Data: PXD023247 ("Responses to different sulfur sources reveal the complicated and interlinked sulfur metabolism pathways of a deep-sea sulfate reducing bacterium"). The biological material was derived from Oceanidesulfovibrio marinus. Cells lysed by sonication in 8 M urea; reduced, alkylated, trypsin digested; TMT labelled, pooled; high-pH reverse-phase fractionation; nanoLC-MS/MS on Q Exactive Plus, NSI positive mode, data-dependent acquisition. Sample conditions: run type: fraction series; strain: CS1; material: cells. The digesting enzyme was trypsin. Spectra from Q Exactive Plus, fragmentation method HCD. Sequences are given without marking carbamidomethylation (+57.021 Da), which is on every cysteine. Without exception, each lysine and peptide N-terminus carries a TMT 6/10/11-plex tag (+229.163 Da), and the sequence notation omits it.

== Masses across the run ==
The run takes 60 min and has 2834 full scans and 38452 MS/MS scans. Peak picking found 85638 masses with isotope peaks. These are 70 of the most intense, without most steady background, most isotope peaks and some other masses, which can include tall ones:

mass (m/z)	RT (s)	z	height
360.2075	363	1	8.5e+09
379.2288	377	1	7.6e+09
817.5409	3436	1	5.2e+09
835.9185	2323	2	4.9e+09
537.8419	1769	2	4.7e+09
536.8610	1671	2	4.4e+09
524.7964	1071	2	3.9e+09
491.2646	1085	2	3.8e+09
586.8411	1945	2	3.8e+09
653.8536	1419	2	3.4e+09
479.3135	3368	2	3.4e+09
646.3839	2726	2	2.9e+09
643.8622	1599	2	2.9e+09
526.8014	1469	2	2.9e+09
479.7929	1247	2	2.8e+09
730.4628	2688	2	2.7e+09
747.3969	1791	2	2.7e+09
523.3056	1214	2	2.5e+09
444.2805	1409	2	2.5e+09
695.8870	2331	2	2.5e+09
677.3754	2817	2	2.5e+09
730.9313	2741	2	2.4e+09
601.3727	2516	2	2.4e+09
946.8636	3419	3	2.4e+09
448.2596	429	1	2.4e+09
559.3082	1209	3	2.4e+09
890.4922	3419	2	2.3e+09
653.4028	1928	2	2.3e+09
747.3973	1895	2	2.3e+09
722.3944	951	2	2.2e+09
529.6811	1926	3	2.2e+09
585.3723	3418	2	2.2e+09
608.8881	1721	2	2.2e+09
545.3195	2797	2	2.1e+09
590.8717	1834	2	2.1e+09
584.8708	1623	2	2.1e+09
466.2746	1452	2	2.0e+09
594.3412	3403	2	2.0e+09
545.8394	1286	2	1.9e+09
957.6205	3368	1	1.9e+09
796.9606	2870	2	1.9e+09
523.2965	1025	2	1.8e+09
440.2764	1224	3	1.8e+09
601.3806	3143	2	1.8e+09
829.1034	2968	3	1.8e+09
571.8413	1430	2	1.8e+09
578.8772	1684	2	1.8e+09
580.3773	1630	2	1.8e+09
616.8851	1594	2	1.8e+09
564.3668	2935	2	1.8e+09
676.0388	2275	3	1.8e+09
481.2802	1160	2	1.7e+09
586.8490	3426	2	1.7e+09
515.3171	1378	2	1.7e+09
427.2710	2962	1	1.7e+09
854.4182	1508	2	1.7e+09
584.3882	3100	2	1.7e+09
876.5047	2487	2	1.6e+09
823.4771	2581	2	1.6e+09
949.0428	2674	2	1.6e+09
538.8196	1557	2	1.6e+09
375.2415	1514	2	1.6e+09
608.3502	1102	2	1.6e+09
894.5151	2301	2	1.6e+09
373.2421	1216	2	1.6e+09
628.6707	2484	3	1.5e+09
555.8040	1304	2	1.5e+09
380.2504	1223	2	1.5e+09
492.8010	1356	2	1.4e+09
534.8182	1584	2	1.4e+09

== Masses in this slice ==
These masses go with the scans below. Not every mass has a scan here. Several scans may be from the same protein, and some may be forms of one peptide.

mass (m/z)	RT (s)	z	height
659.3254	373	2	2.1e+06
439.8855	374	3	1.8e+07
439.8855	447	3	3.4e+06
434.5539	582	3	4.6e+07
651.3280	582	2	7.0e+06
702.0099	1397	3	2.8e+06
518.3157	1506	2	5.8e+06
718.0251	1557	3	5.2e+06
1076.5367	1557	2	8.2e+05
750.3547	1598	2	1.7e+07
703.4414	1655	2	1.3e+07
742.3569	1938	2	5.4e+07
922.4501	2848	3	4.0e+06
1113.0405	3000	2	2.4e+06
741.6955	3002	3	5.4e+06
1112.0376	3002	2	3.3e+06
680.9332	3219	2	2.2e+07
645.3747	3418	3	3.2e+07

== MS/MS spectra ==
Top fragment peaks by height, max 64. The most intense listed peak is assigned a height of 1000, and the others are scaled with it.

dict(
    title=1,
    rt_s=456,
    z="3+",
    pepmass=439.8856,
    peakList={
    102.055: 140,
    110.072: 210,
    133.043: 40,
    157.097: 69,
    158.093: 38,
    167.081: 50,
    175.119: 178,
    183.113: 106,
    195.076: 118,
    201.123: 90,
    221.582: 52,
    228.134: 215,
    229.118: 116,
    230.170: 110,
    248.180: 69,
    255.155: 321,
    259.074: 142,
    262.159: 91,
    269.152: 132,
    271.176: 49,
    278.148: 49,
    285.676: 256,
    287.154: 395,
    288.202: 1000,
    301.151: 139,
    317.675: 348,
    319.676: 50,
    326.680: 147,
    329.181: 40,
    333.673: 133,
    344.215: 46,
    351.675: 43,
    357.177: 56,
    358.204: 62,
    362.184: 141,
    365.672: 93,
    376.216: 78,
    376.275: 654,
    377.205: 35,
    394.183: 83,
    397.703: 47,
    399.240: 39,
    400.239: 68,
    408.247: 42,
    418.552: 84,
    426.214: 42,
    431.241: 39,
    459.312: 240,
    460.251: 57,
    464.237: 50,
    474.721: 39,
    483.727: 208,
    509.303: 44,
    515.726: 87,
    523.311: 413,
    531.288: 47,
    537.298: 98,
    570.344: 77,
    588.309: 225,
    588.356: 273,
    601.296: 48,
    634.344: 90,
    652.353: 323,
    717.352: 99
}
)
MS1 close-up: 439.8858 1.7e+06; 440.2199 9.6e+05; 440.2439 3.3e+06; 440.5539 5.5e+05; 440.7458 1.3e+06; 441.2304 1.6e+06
Ranked matches: {"M(+15.99)SHEGAGDIR": 0.99}
Source protein: Helix-turn-helix transcriptional regulator (E8L03_05965, A0ABX6NEA5)
Matched peaks: 102.06 is immonium E, 110.07 is immonium H, 158.09 is y1-17, 175.12 is y1, 230.17 is whole tag, 271.18 is y2-17, 288.20 is y2, 301.15 is b3(2+), 357.18 is AGDI internal, 365.67 is b4(2+), 377.21 is b1, 394.18 is b5(2+), 400.24 is b2-64, 418.55 is parent-64(3+), 460.25 is y4, 464.24 is b2, 515.73 is b8(2+), 531.29 is y5, 537.30 is b3-64, 588.31 is y6, 601.30 is b3, 717.35 is y7

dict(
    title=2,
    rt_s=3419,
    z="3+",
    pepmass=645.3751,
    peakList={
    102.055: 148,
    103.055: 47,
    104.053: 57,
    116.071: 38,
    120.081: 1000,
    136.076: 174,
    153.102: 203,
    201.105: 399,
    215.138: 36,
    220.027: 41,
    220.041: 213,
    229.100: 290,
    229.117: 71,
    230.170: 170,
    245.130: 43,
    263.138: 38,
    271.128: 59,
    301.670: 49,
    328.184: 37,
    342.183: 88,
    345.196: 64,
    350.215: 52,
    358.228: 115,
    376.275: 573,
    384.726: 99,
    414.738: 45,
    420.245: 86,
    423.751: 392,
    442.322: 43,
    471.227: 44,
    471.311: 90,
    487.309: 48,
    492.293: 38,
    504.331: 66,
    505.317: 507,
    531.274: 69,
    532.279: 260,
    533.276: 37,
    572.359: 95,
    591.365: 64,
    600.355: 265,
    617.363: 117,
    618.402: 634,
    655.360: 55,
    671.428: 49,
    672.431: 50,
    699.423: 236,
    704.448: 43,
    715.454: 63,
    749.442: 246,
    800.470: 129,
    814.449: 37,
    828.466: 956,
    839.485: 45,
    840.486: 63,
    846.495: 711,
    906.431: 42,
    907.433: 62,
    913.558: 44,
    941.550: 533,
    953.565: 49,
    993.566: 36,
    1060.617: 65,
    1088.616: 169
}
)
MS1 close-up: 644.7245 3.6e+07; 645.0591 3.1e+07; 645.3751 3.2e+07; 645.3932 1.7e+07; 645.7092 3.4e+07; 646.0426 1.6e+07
Ranked matches: {"QIEVELFPMLEK": 0.99}
Source protein: Helix-turn-helix transcriptional regulator (E8L03_05965, A0ABX6NEA5)
Matched peaks: 102.06 is immonium E, 104.05 is immonium M, 120.08 is immonium F, 201.11 is PM-28 internal, 229.10 is PM internal, 229.12 is EV internal, 230.17 is whole tag, 245.13 is FP internal, 342.18 is PML internal, 358.23 is b1, 376.28 is y1, 423.75 is y5(2+), 471.23 is PMLE internal, 471.31 is b2, 487.31 is y2-18, 505.32 is y2, 572.36 is a3, 600.36 is b3, 618.40 is y3, 671.43 is a4, 699.42 is b4, 749.44 is y4, 800.47 is a5, 828.47 is b5, 846.50 is y5, 913.56 is a6, 941.55 is b6, 993.57 is y6, 1060.62 is a7, 1088.62 is b7
Likely also present: APQELALYLLNTK, charge 3, m/z 644.73; its peaks: 591.37 is y3, 655.36 is b4, 704.45 is y4, 839.49 is b6

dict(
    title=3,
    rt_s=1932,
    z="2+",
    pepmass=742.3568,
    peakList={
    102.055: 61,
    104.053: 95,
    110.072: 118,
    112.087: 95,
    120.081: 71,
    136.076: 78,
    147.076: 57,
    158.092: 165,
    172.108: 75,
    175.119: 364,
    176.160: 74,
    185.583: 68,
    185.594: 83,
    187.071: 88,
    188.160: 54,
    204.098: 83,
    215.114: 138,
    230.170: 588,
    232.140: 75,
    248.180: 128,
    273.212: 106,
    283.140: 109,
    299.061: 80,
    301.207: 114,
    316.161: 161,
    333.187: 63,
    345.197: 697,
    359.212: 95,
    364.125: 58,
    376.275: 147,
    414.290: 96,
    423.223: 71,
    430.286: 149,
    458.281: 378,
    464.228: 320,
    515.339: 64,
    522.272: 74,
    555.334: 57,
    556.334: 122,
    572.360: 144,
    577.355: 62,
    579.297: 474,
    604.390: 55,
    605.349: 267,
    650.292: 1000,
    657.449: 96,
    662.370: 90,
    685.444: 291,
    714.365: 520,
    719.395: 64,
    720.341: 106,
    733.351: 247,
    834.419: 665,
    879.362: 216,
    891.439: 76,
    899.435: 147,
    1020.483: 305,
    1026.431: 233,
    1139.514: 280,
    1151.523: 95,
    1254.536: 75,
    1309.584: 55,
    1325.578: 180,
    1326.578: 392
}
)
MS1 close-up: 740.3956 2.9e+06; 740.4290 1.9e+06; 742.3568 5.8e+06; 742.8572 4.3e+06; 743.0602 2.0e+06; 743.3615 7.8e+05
Ranked matches: {"DLFGGDGEMTGR": 0.99}
Source protein: Helix-turn-helix transcriptional regulator (E8L03_05965, A0ABX6NEA5)
Matched peaks: 102.06 is immonium E, 104.05 is immonium M, 112.09 is immonium R-17, 120.08 is immonium F, 158.09 is y1-17, 175.12 is y1, 187.07 is GE internal, 215.11 is y2-17, 230.17 is whole tag, 232.14 is y2, 316.16 is y3-17, 333.19 is y3, 345.20 is b1, 430.29 is a2, 458.28 is b2, 464.23 is y4, 577.36 is a3, 605.35 is b3, 650.29 is y6, 662.37 is b4, 719.40 is b5, 733.35 is parent-18(2+), 834.42 is b6, 879.36 is y9, 891.44 is b7, 1020.48 is b8, 1026.43 is y10, 1139.51 is y11, 1151.52 is b9, 1309.58 is b11

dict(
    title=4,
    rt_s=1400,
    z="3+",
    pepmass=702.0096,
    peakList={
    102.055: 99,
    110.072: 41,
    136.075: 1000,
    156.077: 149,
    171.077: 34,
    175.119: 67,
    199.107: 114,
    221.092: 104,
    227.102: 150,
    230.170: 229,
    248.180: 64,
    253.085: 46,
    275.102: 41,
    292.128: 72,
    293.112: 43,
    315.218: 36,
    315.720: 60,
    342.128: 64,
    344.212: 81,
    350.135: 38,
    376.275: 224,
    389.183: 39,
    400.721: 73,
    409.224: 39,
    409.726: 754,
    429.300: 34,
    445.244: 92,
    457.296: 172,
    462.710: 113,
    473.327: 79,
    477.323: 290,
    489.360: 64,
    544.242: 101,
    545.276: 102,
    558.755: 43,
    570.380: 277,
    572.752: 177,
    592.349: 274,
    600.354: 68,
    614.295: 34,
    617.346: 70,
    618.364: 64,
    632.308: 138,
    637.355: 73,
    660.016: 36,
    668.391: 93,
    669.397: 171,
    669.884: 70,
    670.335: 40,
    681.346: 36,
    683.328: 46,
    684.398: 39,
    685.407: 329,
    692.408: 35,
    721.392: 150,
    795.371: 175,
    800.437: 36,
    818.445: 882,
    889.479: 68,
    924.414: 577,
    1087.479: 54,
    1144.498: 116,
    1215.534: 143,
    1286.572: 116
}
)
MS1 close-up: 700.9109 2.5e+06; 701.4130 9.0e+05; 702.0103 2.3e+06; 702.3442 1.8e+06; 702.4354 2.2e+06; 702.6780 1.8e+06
Ranked matches: {"AEDSYEYGAAPEDTK": 0.99}
Source protein: Helix-turn-helix transcriptional regulator (E8L03_05965, A0ABX6NEA5)
Matched peaks: 102.06 is immonium E, 136.08 is immonium Y, 199.11 is PE-28 internal, 221.09 is YG internal, 227.10 is PE internal, 230.17 is whole tag, 275.10 is YE-18 internal, 292.13 is YGA internal, 293.11 is YE internal, 342.13 is PED internal, 350.14 is EYG internal, 376.28 is y1, 400.72 is y5-18(2+), 409.73 is y5(2+), 445.24 is y6(2+), 477.32 is y2, 545.28 is b3, 592.35 is y3, 614.30 is b4-18, 632.31 is b4, 721.39 is y4, 795.37 is b5, 800.44 is y5-18, 818.45 is y5, 889.48 is y6, 924.41 is b6, 1087.48 is b7, 1144.50 is b8, 1215.53 is b9, 1286.57 is b10

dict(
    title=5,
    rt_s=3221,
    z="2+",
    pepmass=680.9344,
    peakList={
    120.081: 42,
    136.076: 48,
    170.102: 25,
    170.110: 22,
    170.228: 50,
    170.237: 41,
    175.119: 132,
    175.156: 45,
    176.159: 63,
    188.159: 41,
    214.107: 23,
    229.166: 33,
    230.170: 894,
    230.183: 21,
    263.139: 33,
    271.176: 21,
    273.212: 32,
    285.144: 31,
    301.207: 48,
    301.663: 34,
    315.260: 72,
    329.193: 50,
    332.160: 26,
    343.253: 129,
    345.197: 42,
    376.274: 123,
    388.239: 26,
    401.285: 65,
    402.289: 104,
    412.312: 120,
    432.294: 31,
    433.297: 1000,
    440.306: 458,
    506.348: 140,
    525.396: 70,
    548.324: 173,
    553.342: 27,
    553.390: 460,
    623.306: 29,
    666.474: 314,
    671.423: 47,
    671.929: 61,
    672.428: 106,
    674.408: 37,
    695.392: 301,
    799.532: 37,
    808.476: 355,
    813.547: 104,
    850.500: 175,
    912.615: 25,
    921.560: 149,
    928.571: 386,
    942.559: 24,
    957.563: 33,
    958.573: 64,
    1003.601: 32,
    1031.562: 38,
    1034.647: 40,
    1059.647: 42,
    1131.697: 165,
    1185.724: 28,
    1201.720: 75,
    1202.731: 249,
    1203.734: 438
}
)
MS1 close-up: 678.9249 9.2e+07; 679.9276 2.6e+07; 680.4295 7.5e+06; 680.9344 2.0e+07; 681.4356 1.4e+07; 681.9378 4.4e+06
Ranked matches: {"PLLLFDGK": 0.99}
Source protein: Helix-turn-helix transcriptional regulator (E8L03_05965, A0ABX6NEA5)
Matched peaks: 120.08 is immonium F, 230.17 is whole tag, 376.27 is y1, 412.31 is a2, 433.30 is y2, 440.31 is b2, 525.40 is a3, 548.32 is y3, 553.39 is b3, 666.47 is b4, 671.93 is parent-18(2+), 695.39 is y4, 808.48 is y5, 813.55 is b5, 921.56 is y6, 928.57 is b6, 1034.65 is y7

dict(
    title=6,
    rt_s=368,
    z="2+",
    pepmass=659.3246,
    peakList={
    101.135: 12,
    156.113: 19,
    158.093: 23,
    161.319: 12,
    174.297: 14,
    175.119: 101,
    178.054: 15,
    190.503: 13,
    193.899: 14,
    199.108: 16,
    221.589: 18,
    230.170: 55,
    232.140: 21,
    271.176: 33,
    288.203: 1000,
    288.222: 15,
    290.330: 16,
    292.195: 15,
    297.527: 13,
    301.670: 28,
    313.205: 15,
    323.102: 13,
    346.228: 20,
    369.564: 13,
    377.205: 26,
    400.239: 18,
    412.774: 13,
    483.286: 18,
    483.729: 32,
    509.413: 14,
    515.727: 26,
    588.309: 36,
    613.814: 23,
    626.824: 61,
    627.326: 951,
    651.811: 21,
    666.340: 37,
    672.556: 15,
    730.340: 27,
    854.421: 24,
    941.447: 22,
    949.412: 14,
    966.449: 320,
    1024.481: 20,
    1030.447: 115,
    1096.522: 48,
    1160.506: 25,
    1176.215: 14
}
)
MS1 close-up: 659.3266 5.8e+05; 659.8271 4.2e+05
Same neutral mass as scan 1, at another charge. Recurring here: scan 1's b1, b8(2+), y1, y2 and y6.
Ranked matches: {"M(+15.99)SHEGAGDIR": 0.99}
Source protein: Helix-turn-helix transcriptional regulator (E8L03_05965, A0ABX6NEA5)
Matched peaks: 158.09 is y1-17, 175.12 is y1, 230.17 is whole tag, 271.18 is y2-17, 288.20 is y2, 377.21 is b1, 400.24 is b2-64, 515.73 is b8(2+), 588.31 is y6, 627.33 is parent-64(2+), 666.34 is b4-64, 730.34 is b4, 941.45 is y9, 966.45 is b8-64, 1030.45 is b8

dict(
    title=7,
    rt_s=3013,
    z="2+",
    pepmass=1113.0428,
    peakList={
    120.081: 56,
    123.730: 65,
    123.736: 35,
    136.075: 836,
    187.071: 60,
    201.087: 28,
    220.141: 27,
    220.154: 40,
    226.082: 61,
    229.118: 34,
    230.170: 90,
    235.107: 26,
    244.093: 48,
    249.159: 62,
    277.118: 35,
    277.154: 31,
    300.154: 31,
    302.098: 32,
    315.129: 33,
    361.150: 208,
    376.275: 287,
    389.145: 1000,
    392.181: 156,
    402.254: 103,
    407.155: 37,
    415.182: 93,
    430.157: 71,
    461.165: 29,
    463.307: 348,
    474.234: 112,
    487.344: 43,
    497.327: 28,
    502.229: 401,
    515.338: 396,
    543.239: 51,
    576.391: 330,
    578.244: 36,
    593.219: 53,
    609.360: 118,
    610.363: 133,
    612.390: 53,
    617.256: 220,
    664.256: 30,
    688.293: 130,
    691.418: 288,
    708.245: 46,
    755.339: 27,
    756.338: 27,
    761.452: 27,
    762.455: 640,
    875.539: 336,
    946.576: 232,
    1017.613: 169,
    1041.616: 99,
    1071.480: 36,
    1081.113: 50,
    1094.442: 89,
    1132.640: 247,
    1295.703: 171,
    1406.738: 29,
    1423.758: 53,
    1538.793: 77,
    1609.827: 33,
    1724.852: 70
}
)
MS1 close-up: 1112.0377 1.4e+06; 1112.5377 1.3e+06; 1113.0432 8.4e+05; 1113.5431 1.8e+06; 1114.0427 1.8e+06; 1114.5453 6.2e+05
Ranked matches: {"ATLPPPGGSFDSLDSFEAEG at M+2": 0.55}
Source protein: Helix-turn-helix transcriptional regulator (E8L03_05965, A0ABX6NEA5), if the peptide is right
Matched peaks: 120.08 is immonium F, 187.07 is y2-18, 230.17 is whole tag, 402.25 is b2, 487.34 is a3, 497.33 is b3-18, 515.34 is b3, 612.39 is b4

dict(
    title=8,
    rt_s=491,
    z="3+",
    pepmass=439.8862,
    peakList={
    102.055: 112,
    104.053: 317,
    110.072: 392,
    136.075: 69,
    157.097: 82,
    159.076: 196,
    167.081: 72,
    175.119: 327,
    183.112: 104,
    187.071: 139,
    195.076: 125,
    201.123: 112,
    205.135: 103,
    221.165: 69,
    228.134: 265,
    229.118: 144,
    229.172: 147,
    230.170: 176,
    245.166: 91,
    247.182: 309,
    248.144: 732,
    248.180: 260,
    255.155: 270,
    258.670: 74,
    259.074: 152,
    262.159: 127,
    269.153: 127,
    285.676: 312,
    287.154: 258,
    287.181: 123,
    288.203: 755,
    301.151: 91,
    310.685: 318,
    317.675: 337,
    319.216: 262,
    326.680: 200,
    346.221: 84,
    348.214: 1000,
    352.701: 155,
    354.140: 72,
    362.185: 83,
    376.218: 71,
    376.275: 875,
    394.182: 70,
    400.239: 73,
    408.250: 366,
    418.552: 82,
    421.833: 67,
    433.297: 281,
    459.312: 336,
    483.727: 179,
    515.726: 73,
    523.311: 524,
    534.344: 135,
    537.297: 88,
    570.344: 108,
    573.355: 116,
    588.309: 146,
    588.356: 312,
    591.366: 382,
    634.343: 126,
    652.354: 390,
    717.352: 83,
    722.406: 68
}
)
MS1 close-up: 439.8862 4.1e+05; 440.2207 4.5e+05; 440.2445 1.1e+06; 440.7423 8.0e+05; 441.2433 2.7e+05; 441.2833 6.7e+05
The same precursor as scan 1. Recurring here: scan 1's b3(2+), b5(2+), b8(2+), y1, y2, y6 and y7.
Ranked matches: {"M(+15.99)SHEGAGDIR": 0.99}
Source protein: Helix-turn-helix transcriptional regulator (E8L03_05965, A0ABX6NEA5)
Matched peaks: 102.06 is immonium E, 104.05 is immonium M, 110.07 is immonium H, 175.12 is y1, 230.17 is whole tag, 288.20 is y2, 301.15 is b3(2+), 394.18 is b5(2+), 400.24 is b2-64, 418.55 is parent-64(3+), 515.73 is b8(2+), 537.30 is b3-64, 588.31 is y6, 717.35 is y7

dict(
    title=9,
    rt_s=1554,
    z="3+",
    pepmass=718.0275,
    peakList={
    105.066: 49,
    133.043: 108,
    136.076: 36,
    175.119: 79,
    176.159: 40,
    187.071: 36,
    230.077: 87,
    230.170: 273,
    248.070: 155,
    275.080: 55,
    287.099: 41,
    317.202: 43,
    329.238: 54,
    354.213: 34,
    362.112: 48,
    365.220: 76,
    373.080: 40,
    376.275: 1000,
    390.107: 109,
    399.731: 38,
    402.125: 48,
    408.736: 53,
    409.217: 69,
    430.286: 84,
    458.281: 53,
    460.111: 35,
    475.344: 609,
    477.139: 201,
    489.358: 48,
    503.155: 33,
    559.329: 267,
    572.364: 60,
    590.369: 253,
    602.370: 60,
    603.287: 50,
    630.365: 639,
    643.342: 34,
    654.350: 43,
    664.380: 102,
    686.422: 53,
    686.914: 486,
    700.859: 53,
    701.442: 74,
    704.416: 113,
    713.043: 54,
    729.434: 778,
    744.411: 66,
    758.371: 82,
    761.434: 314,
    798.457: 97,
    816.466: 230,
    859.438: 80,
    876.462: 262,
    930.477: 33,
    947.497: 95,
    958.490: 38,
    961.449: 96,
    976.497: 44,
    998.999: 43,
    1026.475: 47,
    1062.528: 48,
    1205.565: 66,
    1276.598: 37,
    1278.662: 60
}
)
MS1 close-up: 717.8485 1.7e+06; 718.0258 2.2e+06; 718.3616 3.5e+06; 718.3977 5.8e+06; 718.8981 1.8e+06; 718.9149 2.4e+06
Ranked matches: {"SLEAVSCNDADGNDVK": 0.99}
Source protein: Helix-turn-helix transcriptional regulator (E8L03_05965, A0ABX6NEA5)
Matched peaks: 133.04 is immonium C(cam), 187.07 is DA internal, 230.08 is ND internal, 230.17 is whole tag, 248.07 is SC internal, 275.08 is CN internal, 287.10 is DGN internal, 317.20 is b1, 362.11 is SCN internal, 376.28 is y1, 390.11 is CND internal, 402.13 is DGND internal, 430.29 is b2, 475.34 is y2, 477.14 is SCND internal, 559.33 is b3, 572.36 is y3-18, 590.37 is y3, 602.37 is a4, 630.37 is b4, 701.44 is a5, 704.42 is y4, 729.43 is b5, 744.41 is y5-17, 761.43 is y5, 798.46 is b6-18, 816.47 is b6, 859.44 is y6-17, 876.46 is y6, 930.48 is y7-17, 947.50 is y7, 958.49 is b7-18, 976.50 is b7, 1062.53 is y8, 1205.57 is b9, 1276.60 is b10

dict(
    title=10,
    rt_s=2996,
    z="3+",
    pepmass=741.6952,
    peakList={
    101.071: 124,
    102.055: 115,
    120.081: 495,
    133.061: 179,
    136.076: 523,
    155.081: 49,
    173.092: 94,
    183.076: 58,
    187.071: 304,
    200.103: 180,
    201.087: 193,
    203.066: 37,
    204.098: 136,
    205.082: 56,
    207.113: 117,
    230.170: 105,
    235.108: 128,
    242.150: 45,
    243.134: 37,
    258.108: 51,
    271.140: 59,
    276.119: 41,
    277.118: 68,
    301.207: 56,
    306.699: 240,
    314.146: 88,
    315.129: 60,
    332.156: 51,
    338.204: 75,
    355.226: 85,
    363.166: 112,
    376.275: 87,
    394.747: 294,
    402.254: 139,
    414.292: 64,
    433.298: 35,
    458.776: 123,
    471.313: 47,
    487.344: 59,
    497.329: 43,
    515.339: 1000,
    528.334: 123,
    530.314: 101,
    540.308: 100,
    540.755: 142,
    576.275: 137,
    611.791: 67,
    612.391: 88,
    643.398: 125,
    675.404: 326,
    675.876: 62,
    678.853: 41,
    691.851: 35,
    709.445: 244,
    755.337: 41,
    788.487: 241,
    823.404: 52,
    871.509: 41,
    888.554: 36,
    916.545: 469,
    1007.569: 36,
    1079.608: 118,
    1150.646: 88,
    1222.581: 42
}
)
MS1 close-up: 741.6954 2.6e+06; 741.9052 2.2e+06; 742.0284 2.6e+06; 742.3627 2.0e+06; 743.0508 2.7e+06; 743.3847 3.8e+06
Ranked matches: {"ATLPPPGGSFDSLDSFEAEG": 0.90}
Source protein: Helix-turn-helix transcriptional regulator (E8L03_05965, A0ABX6NEA5)
Matched peaks: 102.06 is immonium E, 120.08 is immonium F, 187.07 is y2-18, 205.08 is y2, 230.17 is whole tag, 258.11 is y3-18, 276.12 is y3, 301.21 is b1, 402.25 is b2, 487.34 is a3, 497.33 is b3-18, 515.34 is b3, 612.39 is b4, 709.45 is b5, 788.49 is b6-18, 1007.57 is b9

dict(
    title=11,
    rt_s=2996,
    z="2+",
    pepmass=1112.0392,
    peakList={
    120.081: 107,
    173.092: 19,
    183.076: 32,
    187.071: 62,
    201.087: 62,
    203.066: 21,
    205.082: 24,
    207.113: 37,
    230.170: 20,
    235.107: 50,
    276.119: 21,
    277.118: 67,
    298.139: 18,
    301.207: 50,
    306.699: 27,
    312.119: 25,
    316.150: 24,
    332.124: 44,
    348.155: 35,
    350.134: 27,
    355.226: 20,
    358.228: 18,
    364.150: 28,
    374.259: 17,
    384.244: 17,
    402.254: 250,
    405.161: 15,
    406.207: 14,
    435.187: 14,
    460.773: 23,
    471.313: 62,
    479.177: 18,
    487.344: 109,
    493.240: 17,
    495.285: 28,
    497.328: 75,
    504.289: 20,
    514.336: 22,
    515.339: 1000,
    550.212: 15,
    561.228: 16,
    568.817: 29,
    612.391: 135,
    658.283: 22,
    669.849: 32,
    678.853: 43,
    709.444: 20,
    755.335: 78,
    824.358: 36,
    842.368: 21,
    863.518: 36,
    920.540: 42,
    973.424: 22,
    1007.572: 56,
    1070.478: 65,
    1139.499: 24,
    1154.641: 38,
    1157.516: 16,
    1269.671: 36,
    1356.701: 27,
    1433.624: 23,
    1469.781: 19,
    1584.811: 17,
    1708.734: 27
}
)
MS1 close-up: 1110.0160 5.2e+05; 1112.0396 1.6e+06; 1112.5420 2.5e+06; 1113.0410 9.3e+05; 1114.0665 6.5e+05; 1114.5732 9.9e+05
Same neutral mass as scan 10, in a different charge state and at about the same time. The peaks in common include that scan's b1, b2, b3, b4, b5, b9, y2 and y3.
Ranked matches: {"ATLPPPGGSFDSLDSFEAEG": 0.99}
Source protein: Helix-turn-helix transcriptional regulator (E8L03_05965, A0ABX6NEA5)
Matched peaks: 120.08 is immonium F, 173.09 is EA-28 internal, 183.08 is EA-18 internal, 187.07 is y2-18, 201.09 is EA internal, 203.07 is DS internal, 205.08 is y2, 207.11 is SF-28 internal, 230.17 is whole tag, 235.11 is SF internal, 276.12 is y3, 277.12 is FE internal, 298.14 is DSL-18 internal, 301.21 is b1, 316.15 is DSL internal, 332.12 is SFD-18 internal, 348.16 is FEA internal, 350.13 is SFD internal, 364.15 is SFE internal, 374.26 is a2, 384.24 is b2-18, 402.25 is b2, 405.16 is y4, 406.21 is PPPGG internal, 435.19 is SFEA internal, 479.18 is DSFE internal, 487.34 is a3, 493.24 is PPPGGS internal, 497.33 is b3-18, 515.34 is b3, 561.23 is PGGSFD internal, 612.39 is b4, 709.44 is b5, 863.52 is b7, 920.54 is b8, 1007.57 is b9, 1154.64 is b10, 1269.67 is b11, 1356.70 is b12, 1469.78 is b13, 1584.81 is b14, 1708.73 is y17

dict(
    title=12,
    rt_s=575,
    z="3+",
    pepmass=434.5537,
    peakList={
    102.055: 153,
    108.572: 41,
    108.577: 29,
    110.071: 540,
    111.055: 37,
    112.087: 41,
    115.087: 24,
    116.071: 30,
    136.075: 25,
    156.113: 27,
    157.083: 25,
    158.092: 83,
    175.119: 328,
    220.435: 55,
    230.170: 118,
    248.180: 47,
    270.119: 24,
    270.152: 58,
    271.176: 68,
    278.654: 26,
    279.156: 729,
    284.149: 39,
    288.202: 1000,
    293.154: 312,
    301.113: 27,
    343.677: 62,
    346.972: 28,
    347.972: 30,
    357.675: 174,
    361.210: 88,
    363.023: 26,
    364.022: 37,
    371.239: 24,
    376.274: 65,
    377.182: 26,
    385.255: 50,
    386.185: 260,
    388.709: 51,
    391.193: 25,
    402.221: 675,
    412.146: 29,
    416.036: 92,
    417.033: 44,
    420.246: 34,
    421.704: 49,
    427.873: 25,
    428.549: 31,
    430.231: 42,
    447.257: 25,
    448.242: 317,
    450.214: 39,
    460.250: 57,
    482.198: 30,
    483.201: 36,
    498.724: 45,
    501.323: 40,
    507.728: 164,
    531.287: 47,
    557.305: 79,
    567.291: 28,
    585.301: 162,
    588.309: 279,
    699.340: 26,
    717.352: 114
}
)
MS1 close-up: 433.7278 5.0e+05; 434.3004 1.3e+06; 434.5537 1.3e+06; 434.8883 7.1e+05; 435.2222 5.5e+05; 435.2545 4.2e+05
Compared with scan 6, this peptide measures about 16.00 Da lighter. Shared peaks include that scan's y1, y2 and y6. Moved by the same mass, divided by the ion's charge: scan 6's b1 to 361.21, b8(2+) to 507.73.
Ranked matches: {"MSHEGAGDIR": 0.99}
Source protein: Helix-turn-helix transcriptional regulator (E8L03_05965, A0ABX6NEA5)
Matched peaks: 102.06 is immonium E, 110.07 is immonium H, 112.09 is immonium R-17, 158.09 is y1-17, 175.12 is y1, 230.17 is whole tag, 271.18 is y2-17, 284.15 is b3-18(2+), 288.20 is y2, 293.15 is b3(2+), 301.11 is GAGD internal, 357.68 is b4(2+), 361.21 is b1, 377.18 is b5-18(2+), 386.19 is b5(2+), 420.25 is a2, 421.70 is b6(2+), 428.55 is parent-18(3+), 430.23 is b2-18, 448.24 is b2, 450.21 is b7(2+), 460.25 is y4, 498.72 is b8-18(2+), 507.73 is b8(2+), 531.29 is y5, 557.31 is a3, 567.29 is b3-18, 585.30 is b3, 588.31 is y6, 699.34 is y7-18, 717.35 is y7

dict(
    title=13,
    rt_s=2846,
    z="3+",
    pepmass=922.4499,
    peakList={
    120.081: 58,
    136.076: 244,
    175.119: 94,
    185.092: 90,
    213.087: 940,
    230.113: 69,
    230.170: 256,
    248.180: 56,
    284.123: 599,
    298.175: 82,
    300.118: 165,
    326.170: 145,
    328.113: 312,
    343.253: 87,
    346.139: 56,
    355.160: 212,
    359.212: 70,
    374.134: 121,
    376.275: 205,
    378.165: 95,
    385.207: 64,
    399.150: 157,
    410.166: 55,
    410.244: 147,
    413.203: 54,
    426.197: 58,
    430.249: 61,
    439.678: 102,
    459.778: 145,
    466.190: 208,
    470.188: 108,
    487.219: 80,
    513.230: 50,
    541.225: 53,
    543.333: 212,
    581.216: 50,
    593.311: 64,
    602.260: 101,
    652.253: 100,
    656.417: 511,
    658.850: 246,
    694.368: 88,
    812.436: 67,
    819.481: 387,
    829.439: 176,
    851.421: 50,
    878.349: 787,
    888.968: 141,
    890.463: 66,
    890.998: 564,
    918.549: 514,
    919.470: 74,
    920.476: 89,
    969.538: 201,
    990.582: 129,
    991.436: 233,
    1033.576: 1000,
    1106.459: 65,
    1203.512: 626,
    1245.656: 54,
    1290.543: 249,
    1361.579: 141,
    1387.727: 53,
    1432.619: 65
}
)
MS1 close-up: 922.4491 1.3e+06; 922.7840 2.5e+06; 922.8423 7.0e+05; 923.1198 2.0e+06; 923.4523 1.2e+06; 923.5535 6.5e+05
Ranked matches: no peptide assigned

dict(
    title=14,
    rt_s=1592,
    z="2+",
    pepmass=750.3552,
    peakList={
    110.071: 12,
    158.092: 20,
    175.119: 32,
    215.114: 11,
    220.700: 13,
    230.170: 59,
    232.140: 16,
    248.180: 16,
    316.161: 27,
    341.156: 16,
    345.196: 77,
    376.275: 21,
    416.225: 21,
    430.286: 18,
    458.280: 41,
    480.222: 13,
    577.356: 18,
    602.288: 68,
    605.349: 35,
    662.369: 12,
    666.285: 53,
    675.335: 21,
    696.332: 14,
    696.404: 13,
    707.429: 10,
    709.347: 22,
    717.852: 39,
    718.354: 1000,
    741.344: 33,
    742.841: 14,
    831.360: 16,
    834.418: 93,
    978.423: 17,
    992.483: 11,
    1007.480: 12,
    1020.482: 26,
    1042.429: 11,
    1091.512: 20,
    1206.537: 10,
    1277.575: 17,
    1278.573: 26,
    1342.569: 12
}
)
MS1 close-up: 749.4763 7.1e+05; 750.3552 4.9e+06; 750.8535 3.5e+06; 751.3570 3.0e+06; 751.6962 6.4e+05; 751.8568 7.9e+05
Against scan 3, this peptide measures about 16.00 Da heavier. Recurring here: that scan's b1, b2, b3, b4, b6, b8, y1 and y2. Shifted by that mass: that scan's y4 to 480.22, y6 to 666.29, y10 to 1042.43.
Ranked matches: {"DLFGGDGEM(+15.99)TGR": 0.99}
Source protein: Helix-turn-helix transcriptional regulator (E8L03_05965, A0ABX6NEA5)
Matched peaks: 158.09 is y1-17, 175.12 is y1, 215.11 is y2-17, 230.17 is whole tag, 232.14 is y2, 316.16 is y3-17, 345.20 is b1, 416.23 is y4-64, 430.29 is a2, 458.28 is b2, 480.22 is y4, 577.36 is a3, 602.29 is y6-64, 605.35 is b3, 662.37 is b4, 666.29 is y6, 718.35 is parent-64(2+), 741.34 is parent-18(2+), 831.36 is y9-64, 834.42 is b6, 978.42 is y10-64, 992.48 is a8, 1020.48 is b8, 1042.43 is y10, 1091.51 is y11-64

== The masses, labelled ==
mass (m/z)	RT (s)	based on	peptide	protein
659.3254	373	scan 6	M(+15.99)SHEGAGDIR	Helix-turn-helix transcriptional regulator (A0ABX6NEA5)
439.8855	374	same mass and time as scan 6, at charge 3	M(+15.99)SHEGAGDIR	Helix-turn-helix transcriptional regulator (A0ABX6NEA5)
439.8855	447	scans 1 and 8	M(+15.99)SHEGAGDIR	Helix-turn-helix transcriptional regulator (A0ABX6NEA5)
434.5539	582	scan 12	MSHEGAGDIR	Helix-turn-helix transcriptional regulator (A0ABX6NEA5)
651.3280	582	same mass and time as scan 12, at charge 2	MSHEGAGDIR	Helix-turn-helix transcriptional regulator (A0ABX6NEA5)
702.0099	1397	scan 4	AEDSYEYGAAPEDTK	Helix-turn-helix transcriptional regulator (A0ABX6NEA5)
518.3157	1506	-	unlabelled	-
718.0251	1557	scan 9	SLEAVSCNDADGNDVK	Helix-turn-helix transcriptional regulator (A0ABX6NEA5)
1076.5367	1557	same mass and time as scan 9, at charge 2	SLEAVSCNDADGNDVK	Helix-turn-helix transcriptional regulator (A0ABX6NEA5)
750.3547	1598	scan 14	DLFGGDGEM(+15.99)TGR	Helix-turn-helix transcriptional regulator (A0ABX6NEA5)
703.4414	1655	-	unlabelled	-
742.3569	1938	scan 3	DLFGGDGEMTGR	Helix-turn-helix transcriptional regulator (A0ABX6NEA5)
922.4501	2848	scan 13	unlabelled	-
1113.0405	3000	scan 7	ATLPPPGGSFDSLDSFEAEG at M+2 (uncertain)	Helix-turn-helix transcriptional regulator (A0ABX6NEA5), if the peptide is right
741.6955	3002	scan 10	ATLPPPGGSFDSLDSFEAEG	Helix-turn-helix transcriptional regulator (A0ABX6NEA5)
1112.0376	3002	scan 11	ATLPPPGGSFDSLDSFEAEG	Helix-turn-helix transcriptional regulator (A0ABX6NEA5)
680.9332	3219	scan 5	PLLLFDGK	Helix-turn-helix transcriptional regulator (A0ABX6NEA5)
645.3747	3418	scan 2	QIEVELFPMLEK	Helix-turn-helix transcriptional regulator (A0ABX6NEA5)

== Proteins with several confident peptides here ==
- Scans 1, 2, 3, 4, 5, 6, 8, 9, 10, 11, 12 and 14: 7 peptides of Helix-turn-helix transcriptional regulator (E8L03_05965, A0ABX6NEA5). These scans cover residues 43-57, 70-77, 89-100, 127-142, 210-231 and 319-338 of its 338 residues. Scan 7 may belong here too.